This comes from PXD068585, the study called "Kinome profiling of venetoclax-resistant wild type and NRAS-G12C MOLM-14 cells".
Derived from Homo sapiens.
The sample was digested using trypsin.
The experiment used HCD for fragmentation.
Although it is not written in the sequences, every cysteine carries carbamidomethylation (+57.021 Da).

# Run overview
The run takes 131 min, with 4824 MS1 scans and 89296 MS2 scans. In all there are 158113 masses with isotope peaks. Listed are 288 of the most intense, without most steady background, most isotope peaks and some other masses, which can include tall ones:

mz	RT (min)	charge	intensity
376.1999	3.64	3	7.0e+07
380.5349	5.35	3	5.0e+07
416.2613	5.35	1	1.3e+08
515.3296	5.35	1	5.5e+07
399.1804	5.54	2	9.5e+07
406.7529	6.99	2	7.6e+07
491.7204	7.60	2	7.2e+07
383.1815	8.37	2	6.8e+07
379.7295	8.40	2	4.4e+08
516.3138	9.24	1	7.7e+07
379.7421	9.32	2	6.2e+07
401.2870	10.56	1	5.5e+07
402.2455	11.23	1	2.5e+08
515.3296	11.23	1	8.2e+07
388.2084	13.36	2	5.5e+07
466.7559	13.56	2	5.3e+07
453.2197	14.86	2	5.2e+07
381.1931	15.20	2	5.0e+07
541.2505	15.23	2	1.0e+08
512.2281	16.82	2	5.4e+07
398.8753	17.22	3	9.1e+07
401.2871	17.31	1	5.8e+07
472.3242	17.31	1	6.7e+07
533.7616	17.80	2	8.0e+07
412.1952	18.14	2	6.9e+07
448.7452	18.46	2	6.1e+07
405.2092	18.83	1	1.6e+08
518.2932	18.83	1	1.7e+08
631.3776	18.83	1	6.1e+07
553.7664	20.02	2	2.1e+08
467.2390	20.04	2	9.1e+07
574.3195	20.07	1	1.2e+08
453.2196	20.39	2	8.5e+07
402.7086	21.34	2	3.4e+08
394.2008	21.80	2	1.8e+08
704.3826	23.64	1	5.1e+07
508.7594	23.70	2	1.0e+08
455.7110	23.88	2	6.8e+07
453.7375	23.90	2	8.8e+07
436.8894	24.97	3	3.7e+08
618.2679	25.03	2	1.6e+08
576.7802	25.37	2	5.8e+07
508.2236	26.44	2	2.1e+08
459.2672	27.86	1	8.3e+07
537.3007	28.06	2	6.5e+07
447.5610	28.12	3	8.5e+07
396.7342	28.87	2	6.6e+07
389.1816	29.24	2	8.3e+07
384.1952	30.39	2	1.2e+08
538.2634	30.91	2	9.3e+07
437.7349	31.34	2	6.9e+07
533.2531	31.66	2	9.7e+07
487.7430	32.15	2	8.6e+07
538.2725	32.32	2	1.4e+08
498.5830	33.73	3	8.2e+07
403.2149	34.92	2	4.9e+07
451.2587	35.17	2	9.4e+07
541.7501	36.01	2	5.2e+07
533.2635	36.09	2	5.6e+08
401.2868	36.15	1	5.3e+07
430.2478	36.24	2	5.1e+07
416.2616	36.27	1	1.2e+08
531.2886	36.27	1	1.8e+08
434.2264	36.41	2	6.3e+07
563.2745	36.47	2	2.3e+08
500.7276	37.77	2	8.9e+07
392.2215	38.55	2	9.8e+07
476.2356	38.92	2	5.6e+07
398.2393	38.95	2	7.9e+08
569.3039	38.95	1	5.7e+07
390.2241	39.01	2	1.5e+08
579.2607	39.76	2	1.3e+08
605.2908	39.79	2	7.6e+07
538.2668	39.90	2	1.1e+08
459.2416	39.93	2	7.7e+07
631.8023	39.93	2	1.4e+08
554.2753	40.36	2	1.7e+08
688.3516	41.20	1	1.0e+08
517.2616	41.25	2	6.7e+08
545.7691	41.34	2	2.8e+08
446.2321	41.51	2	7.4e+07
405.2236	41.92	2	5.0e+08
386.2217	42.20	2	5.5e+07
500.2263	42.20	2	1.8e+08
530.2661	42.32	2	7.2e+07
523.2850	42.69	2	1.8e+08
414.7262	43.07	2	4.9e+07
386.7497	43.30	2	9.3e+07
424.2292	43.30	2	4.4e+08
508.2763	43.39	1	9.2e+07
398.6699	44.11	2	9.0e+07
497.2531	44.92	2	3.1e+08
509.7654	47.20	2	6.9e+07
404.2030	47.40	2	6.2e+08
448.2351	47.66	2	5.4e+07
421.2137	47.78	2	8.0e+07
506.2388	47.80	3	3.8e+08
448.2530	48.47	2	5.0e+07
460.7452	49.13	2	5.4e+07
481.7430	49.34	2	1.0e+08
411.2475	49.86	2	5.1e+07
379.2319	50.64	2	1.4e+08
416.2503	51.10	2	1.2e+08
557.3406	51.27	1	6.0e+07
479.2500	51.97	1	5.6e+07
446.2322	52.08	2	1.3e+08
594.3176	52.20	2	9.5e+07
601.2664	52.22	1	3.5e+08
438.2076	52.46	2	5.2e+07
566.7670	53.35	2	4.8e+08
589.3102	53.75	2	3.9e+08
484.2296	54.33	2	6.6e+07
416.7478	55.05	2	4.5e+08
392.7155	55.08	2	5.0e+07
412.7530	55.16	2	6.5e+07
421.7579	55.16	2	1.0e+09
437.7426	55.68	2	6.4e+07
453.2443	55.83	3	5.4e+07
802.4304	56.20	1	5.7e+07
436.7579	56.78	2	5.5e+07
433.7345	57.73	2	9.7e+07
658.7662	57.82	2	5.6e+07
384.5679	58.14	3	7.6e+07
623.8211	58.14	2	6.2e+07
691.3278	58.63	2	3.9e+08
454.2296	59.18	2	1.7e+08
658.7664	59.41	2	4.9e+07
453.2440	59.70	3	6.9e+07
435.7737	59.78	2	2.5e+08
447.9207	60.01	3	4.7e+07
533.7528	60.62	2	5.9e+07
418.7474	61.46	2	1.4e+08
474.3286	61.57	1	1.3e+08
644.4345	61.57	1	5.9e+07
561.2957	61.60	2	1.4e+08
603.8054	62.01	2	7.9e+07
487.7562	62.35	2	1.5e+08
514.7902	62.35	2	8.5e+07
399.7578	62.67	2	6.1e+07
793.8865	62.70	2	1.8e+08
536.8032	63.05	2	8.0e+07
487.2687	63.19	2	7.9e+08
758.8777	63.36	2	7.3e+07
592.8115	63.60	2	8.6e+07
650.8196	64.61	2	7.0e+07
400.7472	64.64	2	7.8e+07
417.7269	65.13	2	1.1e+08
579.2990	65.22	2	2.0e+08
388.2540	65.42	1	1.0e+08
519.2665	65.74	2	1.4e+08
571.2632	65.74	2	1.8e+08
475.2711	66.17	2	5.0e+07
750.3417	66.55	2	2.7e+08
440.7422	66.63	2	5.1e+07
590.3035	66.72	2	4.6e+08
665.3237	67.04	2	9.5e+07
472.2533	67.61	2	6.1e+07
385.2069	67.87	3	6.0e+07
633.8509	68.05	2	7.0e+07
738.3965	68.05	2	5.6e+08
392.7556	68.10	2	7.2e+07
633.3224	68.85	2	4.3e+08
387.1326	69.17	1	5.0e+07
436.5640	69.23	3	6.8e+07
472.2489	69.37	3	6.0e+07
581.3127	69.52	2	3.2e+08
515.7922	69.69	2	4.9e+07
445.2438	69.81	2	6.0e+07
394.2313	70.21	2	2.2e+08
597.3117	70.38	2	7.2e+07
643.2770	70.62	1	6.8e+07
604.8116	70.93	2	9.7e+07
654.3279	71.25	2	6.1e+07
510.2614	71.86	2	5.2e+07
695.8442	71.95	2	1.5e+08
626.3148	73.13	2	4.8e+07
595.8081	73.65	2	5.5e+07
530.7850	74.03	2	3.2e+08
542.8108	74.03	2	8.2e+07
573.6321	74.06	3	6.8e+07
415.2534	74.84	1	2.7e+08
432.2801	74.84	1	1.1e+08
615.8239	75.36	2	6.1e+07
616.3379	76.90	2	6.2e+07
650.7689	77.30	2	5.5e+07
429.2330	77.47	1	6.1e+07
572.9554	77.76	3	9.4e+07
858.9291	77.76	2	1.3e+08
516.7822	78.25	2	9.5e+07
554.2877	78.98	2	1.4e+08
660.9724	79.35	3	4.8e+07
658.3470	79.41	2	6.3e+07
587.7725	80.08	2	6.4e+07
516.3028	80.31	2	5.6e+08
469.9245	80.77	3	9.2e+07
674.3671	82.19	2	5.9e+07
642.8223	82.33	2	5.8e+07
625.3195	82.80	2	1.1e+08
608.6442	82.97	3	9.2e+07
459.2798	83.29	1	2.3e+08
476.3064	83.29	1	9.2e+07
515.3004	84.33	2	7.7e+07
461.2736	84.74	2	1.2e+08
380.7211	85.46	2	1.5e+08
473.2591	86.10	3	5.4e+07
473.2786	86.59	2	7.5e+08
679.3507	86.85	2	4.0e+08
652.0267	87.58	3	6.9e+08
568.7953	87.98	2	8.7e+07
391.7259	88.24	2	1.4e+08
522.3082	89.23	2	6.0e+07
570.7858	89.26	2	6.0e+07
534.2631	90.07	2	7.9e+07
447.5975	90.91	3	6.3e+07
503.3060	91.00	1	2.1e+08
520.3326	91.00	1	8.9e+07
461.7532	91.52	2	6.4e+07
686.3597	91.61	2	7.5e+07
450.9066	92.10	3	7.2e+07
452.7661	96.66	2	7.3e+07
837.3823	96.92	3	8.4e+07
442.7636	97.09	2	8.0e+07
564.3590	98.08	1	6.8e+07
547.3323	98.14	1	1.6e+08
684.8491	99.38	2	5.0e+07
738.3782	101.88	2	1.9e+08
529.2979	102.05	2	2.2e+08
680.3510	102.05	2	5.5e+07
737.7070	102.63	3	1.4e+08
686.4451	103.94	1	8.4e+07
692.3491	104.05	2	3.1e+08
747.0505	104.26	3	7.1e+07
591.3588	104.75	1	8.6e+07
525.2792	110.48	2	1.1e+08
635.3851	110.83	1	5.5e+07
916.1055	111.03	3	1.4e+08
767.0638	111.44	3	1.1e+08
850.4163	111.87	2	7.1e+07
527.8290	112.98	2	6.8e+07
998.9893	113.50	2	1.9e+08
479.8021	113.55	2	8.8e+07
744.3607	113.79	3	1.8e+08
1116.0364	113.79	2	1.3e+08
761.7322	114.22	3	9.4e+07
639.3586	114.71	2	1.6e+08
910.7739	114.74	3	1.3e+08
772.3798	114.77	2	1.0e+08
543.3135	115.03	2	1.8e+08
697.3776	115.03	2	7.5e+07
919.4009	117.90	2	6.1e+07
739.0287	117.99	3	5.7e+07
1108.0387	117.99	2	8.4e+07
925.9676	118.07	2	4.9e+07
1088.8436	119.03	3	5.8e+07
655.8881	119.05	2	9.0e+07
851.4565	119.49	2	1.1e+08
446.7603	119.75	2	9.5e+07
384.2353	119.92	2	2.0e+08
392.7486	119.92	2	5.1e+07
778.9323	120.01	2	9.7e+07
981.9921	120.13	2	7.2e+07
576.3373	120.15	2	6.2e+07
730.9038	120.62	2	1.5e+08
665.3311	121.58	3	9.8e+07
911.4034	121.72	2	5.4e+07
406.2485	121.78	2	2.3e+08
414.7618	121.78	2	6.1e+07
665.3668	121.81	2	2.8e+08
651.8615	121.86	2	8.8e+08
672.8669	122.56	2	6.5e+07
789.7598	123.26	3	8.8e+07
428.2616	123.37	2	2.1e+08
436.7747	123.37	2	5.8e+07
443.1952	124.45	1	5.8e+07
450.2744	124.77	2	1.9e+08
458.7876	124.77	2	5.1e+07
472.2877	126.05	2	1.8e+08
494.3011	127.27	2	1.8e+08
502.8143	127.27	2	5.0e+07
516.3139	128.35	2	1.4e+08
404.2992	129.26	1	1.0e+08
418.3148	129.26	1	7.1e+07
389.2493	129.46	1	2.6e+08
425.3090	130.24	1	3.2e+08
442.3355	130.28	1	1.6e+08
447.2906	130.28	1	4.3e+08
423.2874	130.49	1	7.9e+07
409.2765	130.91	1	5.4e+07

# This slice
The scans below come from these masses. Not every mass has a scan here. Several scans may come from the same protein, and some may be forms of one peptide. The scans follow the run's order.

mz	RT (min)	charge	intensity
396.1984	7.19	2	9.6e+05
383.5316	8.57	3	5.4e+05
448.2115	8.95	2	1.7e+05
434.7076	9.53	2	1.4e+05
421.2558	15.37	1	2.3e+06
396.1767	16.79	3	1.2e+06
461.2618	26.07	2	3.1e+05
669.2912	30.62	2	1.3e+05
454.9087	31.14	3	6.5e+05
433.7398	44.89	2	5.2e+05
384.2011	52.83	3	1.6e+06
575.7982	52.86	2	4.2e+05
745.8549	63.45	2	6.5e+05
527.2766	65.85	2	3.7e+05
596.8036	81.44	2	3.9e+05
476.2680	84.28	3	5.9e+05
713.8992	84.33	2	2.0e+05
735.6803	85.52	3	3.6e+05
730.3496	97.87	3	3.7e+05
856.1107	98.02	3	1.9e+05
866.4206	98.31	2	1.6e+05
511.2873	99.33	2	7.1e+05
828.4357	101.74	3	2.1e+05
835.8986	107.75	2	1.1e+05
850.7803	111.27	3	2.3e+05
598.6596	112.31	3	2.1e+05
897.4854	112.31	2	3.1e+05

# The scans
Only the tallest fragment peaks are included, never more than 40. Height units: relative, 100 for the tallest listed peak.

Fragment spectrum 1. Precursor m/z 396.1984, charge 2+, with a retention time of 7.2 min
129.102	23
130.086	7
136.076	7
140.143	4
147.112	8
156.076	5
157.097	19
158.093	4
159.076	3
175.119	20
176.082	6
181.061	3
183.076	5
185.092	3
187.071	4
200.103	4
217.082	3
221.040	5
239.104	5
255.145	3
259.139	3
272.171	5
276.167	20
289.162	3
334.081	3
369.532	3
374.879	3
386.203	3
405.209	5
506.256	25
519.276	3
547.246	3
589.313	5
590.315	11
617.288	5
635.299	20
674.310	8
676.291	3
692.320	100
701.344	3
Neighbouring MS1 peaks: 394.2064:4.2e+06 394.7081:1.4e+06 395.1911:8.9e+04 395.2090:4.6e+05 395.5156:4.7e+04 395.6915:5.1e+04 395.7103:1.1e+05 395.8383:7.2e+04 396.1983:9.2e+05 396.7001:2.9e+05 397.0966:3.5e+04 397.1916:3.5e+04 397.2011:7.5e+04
Peak identities:
692.320,y6
506.256,y4
129.102,a2
175.119,y1
635.299,y5
276.167,y2
157.097,b2
674.310,y6-H2O
405.209,y3
158.093,y1-NH3
187.071,GE internal
259.139,y2-NH3
159.076,GE-CO internal
Proposed peptide: VGETETR (high, 99%)

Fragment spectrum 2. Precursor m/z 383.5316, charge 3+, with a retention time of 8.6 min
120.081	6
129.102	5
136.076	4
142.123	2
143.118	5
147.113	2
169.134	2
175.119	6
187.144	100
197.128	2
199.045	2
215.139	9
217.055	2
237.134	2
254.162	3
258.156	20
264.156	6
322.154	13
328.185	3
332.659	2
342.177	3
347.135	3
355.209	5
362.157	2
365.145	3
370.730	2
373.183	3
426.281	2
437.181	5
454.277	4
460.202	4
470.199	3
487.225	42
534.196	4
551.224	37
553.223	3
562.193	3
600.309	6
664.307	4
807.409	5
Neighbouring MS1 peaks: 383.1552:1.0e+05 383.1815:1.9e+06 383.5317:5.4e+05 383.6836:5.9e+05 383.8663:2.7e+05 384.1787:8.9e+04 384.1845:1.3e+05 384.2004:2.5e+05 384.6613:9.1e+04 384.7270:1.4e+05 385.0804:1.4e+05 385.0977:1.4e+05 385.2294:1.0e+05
Peak identities:
807.409,b7
355.209,b3
454.277,b4
254.162,b2
342.177,y3
237.134,b2-NH3
426.281,a4
Proposed peptide: RPTVESHHVS (low, 60%)

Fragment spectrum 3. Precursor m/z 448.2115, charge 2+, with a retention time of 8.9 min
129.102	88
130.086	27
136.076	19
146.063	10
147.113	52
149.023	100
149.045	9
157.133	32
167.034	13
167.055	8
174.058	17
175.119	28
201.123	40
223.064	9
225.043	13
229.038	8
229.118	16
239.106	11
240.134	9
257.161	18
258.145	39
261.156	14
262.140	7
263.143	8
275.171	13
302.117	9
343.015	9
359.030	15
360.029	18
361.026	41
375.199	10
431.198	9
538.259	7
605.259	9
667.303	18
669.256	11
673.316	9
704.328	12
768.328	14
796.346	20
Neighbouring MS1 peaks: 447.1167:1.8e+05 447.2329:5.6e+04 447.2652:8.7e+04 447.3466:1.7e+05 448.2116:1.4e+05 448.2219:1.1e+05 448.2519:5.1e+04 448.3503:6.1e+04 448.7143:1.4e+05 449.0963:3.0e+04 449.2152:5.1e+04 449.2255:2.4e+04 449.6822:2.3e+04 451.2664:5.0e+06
Peak identities:
129.102,y1-H2O
147.113,y1
201.123,a2
130.086,y1-NH3
796.346,y6
136.076,imm Y
667.303,y5
229.118,b2
261.156,y2
375.199,y3
538.259,y4
Proposed peptide: VEEYNNK (high, 99%)

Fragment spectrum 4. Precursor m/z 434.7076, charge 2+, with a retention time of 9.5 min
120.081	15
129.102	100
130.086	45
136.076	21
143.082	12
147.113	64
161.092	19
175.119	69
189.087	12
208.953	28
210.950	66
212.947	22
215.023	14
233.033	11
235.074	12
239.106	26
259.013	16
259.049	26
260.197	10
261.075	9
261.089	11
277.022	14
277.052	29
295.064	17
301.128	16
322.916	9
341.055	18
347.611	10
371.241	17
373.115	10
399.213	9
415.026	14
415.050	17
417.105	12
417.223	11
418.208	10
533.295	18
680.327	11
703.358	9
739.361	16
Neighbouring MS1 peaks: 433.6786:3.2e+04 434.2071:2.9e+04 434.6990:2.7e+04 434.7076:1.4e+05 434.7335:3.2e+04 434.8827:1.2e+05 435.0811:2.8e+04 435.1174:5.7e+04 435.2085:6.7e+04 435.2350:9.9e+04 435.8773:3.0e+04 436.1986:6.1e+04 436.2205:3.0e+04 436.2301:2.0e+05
Peak identities:
129.102,y1-H2O
147.113,y1
130.086,y1-NH3
161.092,a2
533.295,y5
189.087,b2
680.327,y6
260.197,y2
703.358,y7-CH4SO
Proposed peptide: TSM[Oxidation]SEGIK (high, 98%)

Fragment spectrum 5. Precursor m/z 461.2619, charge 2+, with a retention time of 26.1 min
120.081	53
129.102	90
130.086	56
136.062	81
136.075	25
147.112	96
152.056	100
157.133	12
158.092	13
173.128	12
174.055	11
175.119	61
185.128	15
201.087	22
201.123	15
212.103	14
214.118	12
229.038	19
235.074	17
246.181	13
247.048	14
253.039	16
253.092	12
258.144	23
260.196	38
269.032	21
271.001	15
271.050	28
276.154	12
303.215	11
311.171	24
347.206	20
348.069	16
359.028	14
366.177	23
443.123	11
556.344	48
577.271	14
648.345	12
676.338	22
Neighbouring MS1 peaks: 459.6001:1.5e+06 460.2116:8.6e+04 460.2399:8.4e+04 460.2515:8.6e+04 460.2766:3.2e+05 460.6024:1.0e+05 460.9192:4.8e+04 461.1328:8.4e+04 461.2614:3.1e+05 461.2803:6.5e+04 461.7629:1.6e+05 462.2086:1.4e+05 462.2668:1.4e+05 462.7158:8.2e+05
Peak identities:
147.112,y1
129.102,y1-H2O
130.086,y1-NH3
556.344,y5
311.171,PNV internal
366.177,b3
676.338,b6
347.206,y6^2
201.123,a2
577.271,b5
246.181,y2
648.345,a6
Proposed peptide: LDHPNVVK (high, 99%)

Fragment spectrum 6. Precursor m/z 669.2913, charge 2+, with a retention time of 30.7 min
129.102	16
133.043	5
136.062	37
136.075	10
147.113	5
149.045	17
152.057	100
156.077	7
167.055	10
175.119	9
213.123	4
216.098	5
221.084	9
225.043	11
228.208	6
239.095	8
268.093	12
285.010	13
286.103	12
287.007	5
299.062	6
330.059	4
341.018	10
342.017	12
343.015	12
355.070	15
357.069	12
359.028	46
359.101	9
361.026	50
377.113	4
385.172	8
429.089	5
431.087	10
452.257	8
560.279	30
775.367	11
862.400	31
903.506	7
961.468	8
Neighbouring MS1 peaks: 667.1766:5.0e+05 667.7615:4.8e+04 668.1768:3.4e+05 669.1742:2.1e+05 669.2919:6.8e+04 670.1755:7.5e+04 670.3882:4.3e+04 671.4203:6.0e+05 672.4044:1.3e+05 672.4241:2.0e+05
Peak identities:
862.400,y8
560.279,y5
775.367,y7
175.119,y1
359.101,b3-H2O
961.468,y9
133.043,imm C(cam)
377.113,b3
Proposed peptide: [Acetyl]-SSCVSSQPSSNR (fairly high, 90%)

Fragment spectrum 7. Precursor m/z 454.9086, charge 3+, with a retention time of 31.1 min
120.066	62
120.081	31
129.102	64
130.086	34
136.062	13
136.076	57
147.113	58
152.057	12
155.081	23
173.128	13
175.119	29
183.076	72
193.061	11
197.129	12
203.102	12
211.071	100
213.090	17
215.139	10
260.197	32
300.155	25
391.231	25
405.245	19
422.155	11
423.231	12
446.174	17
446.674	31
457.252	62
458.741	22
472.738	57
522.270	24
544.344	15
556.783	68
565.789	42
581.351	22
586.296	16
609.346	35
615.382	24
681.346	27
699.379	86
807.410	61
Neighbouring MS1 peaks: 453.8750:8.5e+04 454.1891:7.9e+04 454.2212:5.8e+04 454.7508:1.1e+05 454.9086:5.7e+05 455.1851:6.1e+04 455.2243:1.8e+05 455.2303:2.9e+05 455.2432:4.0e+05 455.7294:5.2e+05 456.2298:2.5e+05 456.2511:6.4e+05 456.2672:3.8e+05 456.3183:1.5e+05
Peak identities:
556.783,b10-H2O^2
120.066,y1
807.410,b7
472.738,b8^2
565.789,b10^2
522.270,b9^2
215.139,y2-H2O
Proposed peptide: RPTVESHHVSIT (fairly high, 85%)

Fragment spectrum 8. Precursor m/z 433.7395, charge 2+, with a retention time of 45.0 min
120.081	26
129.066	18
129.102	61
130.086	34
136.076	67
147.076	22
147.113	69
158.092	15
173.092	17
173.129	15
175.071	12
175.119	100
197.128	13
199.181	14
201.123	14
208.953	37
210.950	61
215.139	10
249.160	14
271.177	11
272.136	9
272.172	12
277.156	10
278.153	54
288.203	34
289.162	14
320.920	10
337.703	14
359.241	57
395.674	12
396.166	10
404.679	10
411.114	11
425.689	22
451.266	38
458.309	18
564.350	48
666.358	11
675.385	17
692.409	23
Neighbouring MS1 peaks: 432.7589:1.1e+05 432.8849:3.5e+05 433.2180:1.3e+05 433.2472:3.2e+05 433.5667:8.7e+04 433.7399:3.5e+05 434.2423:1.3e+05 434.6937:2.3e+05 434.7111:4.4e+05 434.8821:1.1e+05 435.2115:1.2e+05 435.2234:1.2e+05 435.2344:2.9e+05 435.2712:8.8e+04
Peak identities:
175.119,y1
136.076,imm Y
564.350,y4
451.266,y3
288.203,y2
692.409,y5
147.076,a2
675.385,y5-NH3
158.092,y1-NH3
175.071,b2
271.177,y2-NH3
Proposed peptide: SSQLYLR (high, 99%)

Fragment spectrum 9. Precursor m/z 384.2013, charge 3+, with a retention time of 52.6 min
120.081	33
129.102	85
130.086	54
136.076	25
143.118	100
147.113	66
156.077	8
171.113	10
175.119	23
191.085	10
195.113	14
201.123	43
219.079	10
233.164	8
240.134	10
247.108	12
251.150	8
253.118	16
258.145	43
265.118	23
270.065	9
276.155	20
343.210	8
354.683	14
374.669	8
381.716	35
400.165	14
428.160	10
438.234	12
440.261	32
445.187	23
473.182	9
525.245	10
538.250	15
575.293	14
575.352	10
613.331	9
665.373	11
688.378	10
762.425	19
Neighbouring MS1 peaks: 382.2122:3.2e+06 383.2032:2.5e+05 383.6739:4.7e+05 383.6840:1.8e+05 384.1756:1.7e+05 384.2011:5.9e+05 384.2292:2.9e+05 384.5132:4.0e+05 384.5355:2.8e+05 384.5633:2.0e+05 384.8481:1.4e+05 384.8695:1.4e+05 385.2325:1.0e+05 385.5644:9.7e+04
Peak identities:
143.118,a2
129.102,y1-H2O
147.113,y1
130.086,y1-NH3
258.145,y2-NH3
136.076,imm Y
575.293,y4
438.234,y3
688.378,y5
171.113,b2
Proposed peptide: GIEYLHYQK (high, 99%)

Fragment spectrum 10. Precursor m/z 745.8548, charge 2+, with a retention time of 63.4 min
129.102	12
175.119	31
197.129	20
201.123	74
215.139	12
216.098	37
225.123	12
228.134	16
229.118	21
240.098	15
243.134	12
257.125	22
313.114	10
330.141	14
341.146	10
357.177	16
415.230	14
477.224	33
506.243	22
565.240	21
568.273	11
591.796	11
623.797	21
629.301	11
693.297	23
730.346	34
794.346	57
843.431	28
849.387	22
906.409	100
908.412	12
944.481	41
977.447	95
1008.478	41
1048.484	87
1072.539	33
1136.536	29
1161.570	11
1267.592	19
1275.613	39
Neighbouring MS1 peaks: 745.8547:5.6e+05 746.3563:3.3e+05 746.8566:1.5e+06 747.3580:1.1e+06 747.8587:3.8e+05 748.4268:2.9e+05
Peak identities:
906.409,y9
977.447,y10
1048.484,y11
201.123,SL internal
1275.613,y14
216.098,b2
477.224,y4
175.119,y1
257.125,AAGG internal
849.387,y8
229.118,LD internal
228.134,GGL internal
330.141,b4
1161.570,y12
629.301,y14-H2O^2
568.273,b7-NH3
313.114,b4-NH3
Proposed peptide: SQGGLAAGGSLDMNGR (high, 99%)

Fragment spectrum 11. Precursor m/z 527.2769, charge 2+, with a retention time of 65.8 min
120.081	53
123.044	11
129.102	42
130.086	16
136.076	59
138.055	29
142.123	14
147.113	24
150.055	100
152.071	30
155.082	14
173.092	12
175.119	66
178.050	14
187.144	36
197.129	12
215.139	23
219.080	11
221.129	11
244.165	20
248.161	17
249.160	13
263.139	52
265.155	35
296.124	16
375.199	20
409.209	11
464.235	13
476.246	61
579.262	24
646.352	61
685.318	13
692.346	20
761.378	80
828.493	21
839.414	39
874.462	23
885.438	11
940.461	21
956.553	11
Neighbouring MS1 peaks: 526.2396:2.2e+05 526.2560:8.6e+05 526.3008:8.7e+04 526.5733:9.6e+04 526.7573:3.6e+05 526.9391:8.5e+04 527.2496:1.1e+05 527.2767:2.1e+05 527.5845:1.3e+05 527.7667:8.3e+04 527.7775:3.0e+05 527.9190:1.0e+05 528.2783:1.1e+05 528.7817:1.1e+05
Peak identities:
120.081,imm F
129.102,y1-H2O
839.414,y7
187.144,a2
579.262,y5
147.113,y1
215.139,b2
940.461,y8
692.346,y6
248.161,y2
130.086,y1-NH3
464.235,y4
197.129,b2-H2O
Proposed peptide: ITFIDSETK (high, 99%)

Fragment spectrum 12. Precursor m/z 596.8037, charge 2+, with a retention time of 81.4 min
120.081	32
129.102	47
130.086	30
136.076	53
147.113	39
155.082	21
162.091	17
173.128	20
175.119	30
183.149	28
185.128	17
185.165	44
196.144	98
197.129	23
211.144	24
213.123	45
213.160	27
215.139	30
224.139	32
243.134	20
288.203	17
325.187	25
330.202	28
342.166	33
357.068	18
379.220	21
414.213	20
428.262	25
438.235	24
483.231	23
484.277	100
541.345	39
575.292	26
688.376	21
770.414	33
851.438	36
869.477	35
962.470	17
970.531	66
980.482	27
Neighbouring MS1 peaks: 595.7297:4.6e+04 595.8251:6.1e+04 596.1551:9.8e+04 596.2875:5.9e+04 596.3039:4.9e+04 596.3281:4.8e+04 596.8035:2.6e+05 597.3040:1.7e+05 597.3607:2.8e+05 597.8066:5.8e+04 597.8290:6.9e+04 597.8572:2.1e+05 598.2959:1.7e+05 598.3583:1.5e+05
Against scan 9, the neutral mass is about 42.01 Da heavier. Shared peaks include scan 9's y1, y3, y4 and y5. Moved by the same mass: that scan's b2 to 213.123.
Peak identities:
136.076,imm Y
129.102,y1-H2O
213.123,b2
147.113,y1
851.438,y6
342.166,b3
130.086,y1-NH3
980.482,y7
575.292,y4
438.235,y3
688.376,y5
414.213,YLH internal
185.128,a2
962.470,y7-H2O
Proposed peptide: [Acetyl]-GIEYLHYQK (medium, 75%)

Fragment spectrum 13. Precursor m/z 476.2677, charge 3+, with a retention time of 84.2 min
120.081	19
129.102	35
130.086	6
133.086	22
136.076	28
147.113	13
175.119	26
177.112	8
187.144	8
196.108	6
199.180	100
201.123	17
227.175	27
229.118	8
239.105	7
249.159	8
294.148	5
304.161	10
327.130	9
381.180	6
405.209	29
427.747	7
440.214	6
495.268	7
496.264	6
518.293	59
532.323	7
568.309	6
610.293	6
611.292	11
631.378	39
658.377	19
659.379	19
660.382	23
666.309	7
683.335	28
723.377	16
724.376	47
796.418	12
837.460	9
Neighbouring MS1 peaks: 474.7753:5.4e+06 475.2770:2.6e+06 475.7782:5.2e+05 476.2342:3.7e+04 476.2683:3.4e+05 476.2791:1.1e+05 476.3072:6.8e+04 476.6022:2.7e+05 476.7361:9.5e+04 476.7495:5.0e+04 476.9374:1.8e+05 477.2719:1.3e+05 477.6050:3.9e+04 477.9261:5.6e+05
Peak identities:
518.293,y4
631.378,y5
405.209,y3
683.335,b6
175.119,y1
201.123,a2
796.418,b7
304.161,y2
327.130,PDN internal
229.118,b2
666.309,b6-NH3
440.214,PDNI internal
Proposed peptide: DLKPDNILITER (high, 99%)

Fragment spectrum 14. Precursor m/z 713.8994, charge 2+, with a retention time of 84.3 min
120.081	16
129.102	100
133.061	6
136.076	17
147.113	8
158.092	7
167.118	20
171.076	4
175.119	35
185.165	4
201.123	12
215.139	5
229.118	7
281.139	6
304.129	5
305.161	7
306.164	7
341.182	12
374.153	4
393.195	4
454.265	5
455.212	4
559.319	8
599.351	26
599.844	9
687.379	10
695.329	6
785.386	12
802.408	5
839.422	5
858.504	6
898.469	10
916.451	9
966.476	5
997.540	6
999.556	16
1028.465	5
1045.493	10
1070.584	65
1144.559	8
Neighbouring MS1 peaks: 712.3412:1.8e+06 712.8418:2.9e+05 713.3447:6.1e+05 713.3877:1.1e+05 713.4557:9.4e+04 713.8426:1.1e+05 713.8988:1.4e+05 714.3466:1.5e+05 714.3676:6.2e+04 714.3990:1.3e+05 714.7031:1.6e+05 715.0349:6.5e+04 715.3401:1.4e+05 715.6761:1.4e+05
Peak identities:
1070.584,y9
175.119,y1
341.182,KPD internal
201.123,a2
599.844,y10^2
229.118,b2
158.092,y1-NH3
858.504,y7
454.265,b4
Proposed peptide: DLKPDNILITER (fairly high, 90%)
Probable co-eluting peptide: MAKPEEVLVVENDQGEVVR, 3+, precursor 714.37. Ions: y5 559.319, y6 687.379, b7 785.386, y7 802.408, b8 898.469, y8 916.451, b9 997.540, y9 1045.493, y10 1144.559

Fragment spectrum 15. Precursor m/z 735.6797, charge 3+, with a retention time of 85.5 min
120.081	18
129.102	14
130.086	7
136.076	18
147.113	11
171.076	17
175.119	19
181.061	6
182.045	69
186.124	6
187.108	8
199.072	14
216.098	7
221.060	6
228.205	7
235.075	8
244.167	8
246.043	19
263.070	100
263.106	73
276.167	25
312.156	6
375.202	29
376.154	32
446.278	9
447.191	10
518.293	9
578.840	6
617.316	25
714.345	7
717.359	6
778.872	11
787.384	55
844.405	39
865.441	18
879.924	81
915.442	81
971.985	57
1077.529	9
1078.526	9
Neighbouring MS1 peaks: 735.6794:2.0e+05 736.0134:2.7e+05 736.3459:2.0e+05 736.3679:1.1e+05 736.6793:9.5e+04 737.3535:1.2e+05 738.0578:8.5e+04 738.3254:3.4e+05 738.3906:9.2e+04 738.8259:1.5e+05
Peak identities:
263.070,b2
879.924,y15^2
915.442,y16^2
971.985,y17^2
787.384,y13^2
844.405,y14^2
376.154,b3
276.167,y2
617.316,y10^2
175.119,y1
865.441,y7
120.081,imm F
199.072,b2-CH4SO
778.872,y13-NH3^2
447.191,b4
518.293,y4
1078.526,y9 M+1
1077.529,y9
235.075,a2
714.345,prec-CH4SO^3
312.156,b3-CH4SO
Proposed peptide: DM[Oxidation]LAANPQDRPDAFELETR (high, 99%)

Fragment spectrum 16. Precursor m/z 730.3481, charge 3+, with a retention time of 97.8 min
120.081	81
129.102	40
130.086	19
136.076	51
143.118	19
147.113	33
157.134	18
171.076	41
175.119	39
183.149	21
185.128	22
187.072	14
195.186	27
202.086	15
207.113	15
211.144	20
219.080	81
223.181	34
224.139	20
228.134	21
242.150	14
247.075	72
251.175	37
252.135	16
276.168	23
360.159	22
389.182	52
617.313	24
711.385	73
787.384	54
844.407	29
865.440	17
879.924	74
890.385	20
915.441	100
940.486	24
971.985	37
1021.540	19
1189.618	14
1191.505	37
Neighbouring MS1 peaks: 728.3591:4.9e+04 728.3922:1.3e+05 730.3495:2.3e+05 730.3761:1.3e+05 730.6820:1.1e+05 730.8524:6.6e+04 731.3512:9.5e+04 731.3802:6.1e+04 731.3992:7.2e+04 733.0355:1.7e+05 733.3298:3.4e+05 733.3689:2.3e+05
Against scan 15, this peptide measures about 15.99 Da lighter. Recurring here: scan 15's y2, y7, y10^2, y13^2, y14^2, y15^2, y16^2 and y17^2. Moved by the same mass: that scan's b2 to 247.075, b3 to 360.159.
Peak identities:
915.441,y16^2
219.080,a2
120.081,imm F
879.924,y15^2
247.075,b2
787.384,y13^2
175.119,y1
971.985,y17^2
844.407,y14^2
617.313,y10^2
276.168,y2
360.159,b3
185.128,LA internal
157.134,LA-CO internal
865.440,y7
187.072,DA internal
Proposed peptide: DMLAANPQDRPDAFELETR (high, 99%)

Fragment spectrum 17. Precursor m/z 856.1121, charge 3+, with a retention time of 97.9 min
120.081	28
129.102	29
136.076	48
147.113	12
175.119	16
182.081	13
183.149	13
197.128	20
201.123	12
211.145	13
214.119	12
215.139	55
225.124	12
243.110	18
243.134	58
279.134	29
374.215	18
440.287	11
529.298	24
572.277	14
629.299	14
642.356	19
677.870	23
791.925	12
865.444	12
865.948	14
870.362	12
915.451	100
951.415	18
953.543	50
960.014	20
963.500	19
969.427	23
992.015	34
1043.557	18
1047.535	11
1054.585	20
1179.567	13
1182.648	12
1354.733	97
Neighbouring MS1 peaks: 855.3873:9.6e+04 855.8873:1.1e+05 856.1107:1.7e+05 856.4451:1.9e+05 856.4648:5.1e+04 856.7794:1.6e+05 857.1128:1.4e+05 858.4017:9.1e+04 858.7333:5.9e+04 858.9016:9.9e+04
Peak identities:
915.451,y8
1354.733,y12
243.134,b2
215.139,a2
992.015,y18^2
677.870,y12^2
197.128,PV internal
960.014,y18-CH4SO^2
963.500,y17^2
243.110,NQ internal
1043.557,y9
374.215,y3
175.119,y1
572.277,PVM[Oxidation]EV internal
865.948,y15^2 M+1
183.149,PL-CO internal
211.145,PL internal
214.119,VN internal
791.925,y14^2
225.124,b2-H2O
201.123,LS internal
865.444,y15^2
440.287,PTLK internal
1047.535,y19-NH3^2
Proposed peptide: ELVNQGPVM[Oxidation]EVPTLKPLSEDQAR (fairly high, 90%)

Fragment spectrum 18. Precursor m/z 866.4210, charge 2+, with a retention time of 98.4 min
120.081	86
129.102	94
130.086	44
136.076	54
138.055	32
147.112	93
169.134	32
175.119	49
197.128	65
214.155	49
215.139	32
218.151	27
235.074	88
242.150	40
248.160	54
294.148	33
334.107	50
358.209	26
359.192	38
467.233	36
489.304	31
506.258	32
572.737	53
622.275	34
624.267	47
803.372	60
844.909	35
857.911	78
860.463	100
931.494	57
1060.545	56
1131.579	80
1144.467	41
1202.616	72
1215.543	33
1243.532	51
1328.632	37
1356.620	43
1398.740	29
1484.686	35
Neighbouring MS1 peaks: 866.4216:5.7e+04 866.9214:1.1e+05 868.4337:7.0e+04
Peak identities:
860.463,y8
120.081,imm F
1131.579,y11
857.911,prec-NH3^2
1202.616,y12
931.494,y9
1060.545,y10
334.107,b3
175.119,y1
242.150,VAA internal
1398.740,y14
Proposed peptide: AM[Oxidation]DPVAAEAPGEAFLAR (fairly high, 90%)

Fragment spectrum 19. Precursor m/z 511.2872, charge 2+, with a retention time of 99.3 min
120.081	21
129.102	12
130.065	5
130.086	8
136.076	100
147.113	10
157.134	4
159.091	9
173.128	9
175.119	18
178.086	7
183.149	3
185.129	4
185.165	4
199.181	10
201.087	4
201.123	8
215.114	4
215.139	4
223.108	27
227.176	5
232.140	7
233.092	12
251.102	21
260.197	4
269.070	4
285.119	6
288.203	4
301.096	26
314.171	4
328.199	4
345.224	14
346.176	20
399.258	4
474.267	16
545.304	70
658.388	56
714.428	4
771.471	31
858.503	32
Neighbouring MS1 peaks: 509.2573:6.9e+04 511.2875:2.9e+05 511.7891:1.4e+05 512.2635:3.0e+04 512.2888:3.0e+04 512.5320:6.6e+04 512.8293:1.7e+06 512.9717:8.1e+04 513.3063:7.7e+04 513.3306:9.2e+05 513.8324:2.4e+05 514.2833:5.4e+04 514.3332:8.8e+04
Peak identities:
136.076,imm Y
545.304,y5
658.388,y6
858.503,y8
771.471,y7
223.108,a2
251.102,b2
346.176,b3-H2O
175.119,y1
474.267,y4
345.224,y3
233.092,b2-H2O
199.181,LL-CO internal
173.128,SL-CO internal
201.123,SL internal
232.140,y2
227.176,LL internal
314.171,LAE internal
328.199,y3-NH3
215.114,y2-NH3
201.087,AE internal
157.134,LA-CO internal
185.129,LA internal
Proposed peptide: YSLLAEIGR (high, 99%)

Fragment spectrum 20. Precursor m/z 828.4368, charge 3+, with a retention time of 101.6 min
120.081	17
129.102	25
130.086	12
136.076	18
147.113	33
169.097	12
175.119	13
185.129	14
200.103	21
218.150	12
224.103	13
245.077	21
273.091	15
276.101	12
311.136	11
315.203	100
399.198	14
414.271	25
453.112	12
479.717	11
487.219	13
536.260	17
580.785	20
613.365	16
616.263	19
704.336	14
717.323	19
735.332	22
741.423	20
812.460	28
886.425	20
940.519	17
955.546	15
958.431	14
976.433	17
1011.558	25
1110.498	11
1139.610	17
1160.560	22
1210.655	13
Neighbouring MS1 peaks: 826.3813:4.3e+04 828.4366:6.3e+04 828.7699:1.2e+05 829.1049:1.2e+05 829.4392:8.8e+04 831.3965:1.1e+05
Peak identities:
315.203,y3
147.113,y1
812.460,y8
1011.558,y10
129.102,y1-H2O
414.271,y4
735.332,b7
1160.560,b12
200.103,AQ internal
741.423,y7
717.323,b7-H2O
940.519,y9
1139.610,y11
976.433,b10
613.365,y6
958.431,b10-H2O
185.129,IA internal
399.198,AQAQ internal
1210.655,y12
276.101,b2
218.150,y2
130.086,y1-NH3
169.097,PA internal
Proposed peptide: M[Oxidation]QGSITTPGSIALAQAQAQAQVPAK (high, 99%)

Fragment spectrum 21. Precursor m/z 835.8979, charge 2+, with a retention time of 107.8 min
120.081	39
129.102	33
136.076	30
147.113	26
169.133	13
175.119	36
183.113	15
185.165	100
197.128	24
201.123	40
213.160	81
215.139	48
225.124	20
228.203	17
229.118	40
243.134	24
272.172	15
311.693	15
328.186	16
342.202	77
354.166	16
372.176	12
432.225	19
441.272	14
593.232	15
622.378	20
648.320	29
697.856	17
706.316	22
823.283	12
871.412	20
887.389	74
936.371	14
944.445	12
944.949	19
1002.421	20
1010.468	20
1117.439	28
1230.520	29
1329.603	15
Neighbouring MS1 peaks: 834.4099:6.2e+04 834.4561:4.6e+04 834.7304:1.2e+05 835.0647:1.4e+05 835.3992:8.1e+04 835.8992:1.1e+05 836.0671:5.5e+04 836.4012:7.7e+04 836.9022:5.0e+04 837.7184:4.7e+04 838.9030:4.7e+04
Peak identities:
185.165,a2
213.160,b2
342.202,b3
887.389,y7
201.123,VE-CO internal
229.118,VE internal
136.076,imm Y
1230.520,y10
1117.439,y9
706.316,PNEDHL internal
1002.421,y8
432.225,y3
328.186,VEV internal
593.232,PNEDH internal
1329.603,y11
441.272,b4
Proposed peptide: LVEVLDDPNEDHLY (high, 99%)

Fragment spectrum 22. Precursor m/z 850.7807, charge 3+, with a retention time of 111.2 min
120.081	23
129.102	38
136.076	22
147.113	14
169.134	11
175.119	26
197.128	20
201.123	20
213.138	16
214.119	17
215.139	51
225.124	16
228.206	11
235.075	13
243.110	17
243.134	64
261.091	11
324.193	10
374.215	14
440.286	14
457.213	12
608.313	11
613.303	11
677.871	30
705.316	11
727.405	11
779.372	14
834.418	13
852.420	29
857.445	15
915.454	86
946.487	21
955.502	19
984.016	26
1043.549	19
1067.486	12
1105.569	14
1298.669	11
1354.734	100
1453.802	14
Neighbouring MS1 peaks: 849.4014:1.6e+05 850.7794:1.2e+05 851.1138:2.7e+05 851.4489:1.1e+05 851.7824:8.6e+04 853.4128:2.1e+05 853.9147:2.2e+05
Compared with scan 17, the neutral mass is about 15.99 Da lighter. Recurring here: that scan's b2, y1, y3, y8, y9, y12 and y12^2. Shifted by that mass, divided by the ion's charge: that scan's y15^2 to 857.445, y17^2 to 955.502, y18^2 to 984.016.
Peak identities:
1354.734,y12
915.454,y8
243.134,b2
215.139,a2
677.871,y12^2
175.119,y1
984.016,y18^2
201.123,LS internal
197.128,PV internal
955.502,y17^2
1043.549,y9
243.110,NQ internal
214.119,VN internal
225.124,b2-H2O
857.445,y15^2
1453.802,y13
440.286,PTLK internal
374.215,y3
457.213,PVME internal
727.405,y13^2
169.134,PV-CO internal
261.091,ME internal
705.316,y6
324.193,b3-H2O
Proposed peptide: ELVNQGPVMEVPTLKPLSEDQAR (high, 99%)

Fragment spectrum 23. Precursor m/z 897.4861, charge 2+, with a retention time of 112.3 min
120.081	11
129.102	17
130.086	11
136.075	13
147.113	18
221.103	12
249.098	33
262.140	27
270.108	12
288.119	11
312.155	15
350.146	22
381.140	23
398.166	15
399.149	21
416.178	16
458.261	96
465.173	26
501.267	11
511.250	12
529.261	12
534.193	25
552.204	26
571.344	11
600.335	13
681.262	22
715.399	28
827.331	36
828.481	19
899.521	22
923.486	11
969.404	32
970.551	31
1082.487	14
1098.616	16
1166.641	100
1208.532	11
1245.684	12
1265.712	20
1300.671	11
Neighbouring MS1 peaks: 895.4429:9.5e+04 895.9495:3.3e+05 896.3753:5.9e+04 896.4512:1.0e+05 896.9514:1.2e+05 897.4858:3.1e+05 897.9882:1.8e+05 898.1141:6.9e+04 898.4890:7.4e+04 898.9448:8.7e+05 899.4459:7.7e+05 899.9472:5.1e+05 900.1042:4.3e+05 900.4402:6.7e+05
Peak identities:
1166.641,y11
399.149,b4-NH3
1265.712,y12
147.113,y1
129.102,y1-H2O
416.178,b4
398.166,b4-H2O
600.335,y5
270.108,b3-NH3
529.261,b5
511.250,b5-H2O
130.086,y1-NH3
501.267,a5
288.119,GTE internal
Proposed peptide: QGTEIVPVGEALLENPK (fairly high, 90%)

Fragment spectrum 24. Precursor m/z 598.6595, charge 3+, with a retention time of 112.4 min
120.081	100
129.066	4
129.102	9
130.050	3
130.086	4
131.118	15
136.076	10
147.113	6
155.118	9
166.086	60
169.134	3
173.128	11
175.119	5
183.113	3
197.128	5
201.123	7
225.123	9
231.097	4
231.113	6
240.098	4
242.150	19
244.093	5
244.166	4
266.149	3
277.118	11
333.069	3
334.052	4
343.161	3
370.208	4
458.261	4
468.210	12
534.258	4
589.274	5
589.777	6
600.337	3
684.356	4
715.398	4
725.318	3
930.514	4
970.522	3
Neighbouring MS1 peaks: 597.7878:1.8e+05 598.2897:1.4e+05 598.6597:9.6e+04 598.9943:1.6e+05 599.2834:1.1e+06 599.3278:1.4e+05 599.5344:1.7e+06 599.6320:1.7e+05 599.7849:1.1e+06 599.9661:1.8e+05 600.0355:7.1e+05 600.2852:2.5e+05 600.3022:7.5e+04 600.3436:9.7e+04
Peak identities:
129.102,y1-H2O
147.113,y1
130.086,y1-NH3
244.166,y2
600.337,y5
970.522,y9
Proposed peptide: QGTEIVPVGEALLENPK (fairly high, 90%)

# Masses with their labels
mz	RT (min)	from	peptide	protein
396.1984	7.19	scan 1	VGETETR	DCAF7
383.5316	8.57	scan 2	RPTVESHHVS (uncertain)	CAMKK2, if the peptide is right
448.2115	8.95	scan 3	VEEYNNK	DCAF7
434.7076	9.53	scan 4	TSM[Oxidation]SEGIK	STK35
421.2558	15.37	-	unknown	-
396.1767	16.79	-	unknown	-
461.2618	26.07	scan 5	LDHPNVVK	CAMKK2
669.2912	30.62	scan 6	[Acetyl]-SSCVSSQPSSNR	CAMKK2
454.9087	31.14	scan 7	RPTVESHHVSIT	CAMKK2
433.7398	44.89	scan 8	SSQLYLR	STK35
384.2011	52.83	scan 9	GIEYLHYQK	CAMKK2
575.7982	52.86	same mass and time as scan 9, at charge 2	GIEYLHYQK	CAMKK2
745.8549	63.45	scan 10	SQGGLAAGGSLDMNGR	CAMKK2
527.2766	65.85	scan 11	ITFIDSETK	STK35
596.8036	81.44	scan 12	[Acetyl]-GIEYLHYQK (uncertain)	CAMKK2, if the peptide is right
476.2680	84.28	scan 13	DLKPDNILITER	STK35
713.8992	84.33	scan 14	DLKPDNILITER	STK35
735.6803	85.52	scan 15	DM[Oxidation]LAANPQDRPDAFELETR	STK35
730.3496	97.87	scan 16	DMLAANPQDRPDAFELETR	STK35
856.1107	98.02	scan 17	ELVNQGPVM[Oxidation]EVPTLKPLSEDQAR	CAMKK2
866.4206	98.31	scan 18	AM[Oxidation]DPVAAEAPGEAFLAR	STK35
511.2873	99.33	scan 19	YSLLAEIGR	STK35
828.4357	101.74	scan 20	M[Oxidation]QGSITTPGSIALAQAQAQAQVPAK	CNOT1
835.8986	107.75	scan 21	LVEVLDDPNEDHLY	CAMKK2
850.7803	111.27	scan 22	ELVNQGPVMEVPTLKPLSEDQAR	CAMKK2
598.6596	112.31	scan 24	QGTEIVPVGEALLENPK	STK35 (or a close relative)
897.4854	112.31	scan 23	QGTEIVPVGEALLENPK	STK35 (or a close relative)

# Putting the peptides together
- Scans 1 and 3: 2 peptides of DDB1- and CUL4-associated factor 7 (DCAF7, P61962). These scans cover residues 40-46 and 100-106 of its 342 residues.
- Scans 4, 8, 11, 13, 14, 15, 16, 18, 19, 23 and 24: 8 peptides of Serine/threonine-protein kinase 35 (STK35, Q8TDR2). These scans cover residues 172-188, 202-210, 284-290, 360-371, 451-459, 469-485, 496-503 and 508-526 of its 534 residues. 1 of the peptides could also come from a close relative.
- Scans 5, 6, 7, 9, 10, 17, 21 and 22: 7 peptides of Calcium/calmodulin-dependent protein kinase kinase 2 (CAMKK2, Q96RR4). These scans cover residues 2-13, 105-120, 143-154, 243-264, 268-290 and 299-307 of its 588 residues. Scans 2 and 12 may belong here too.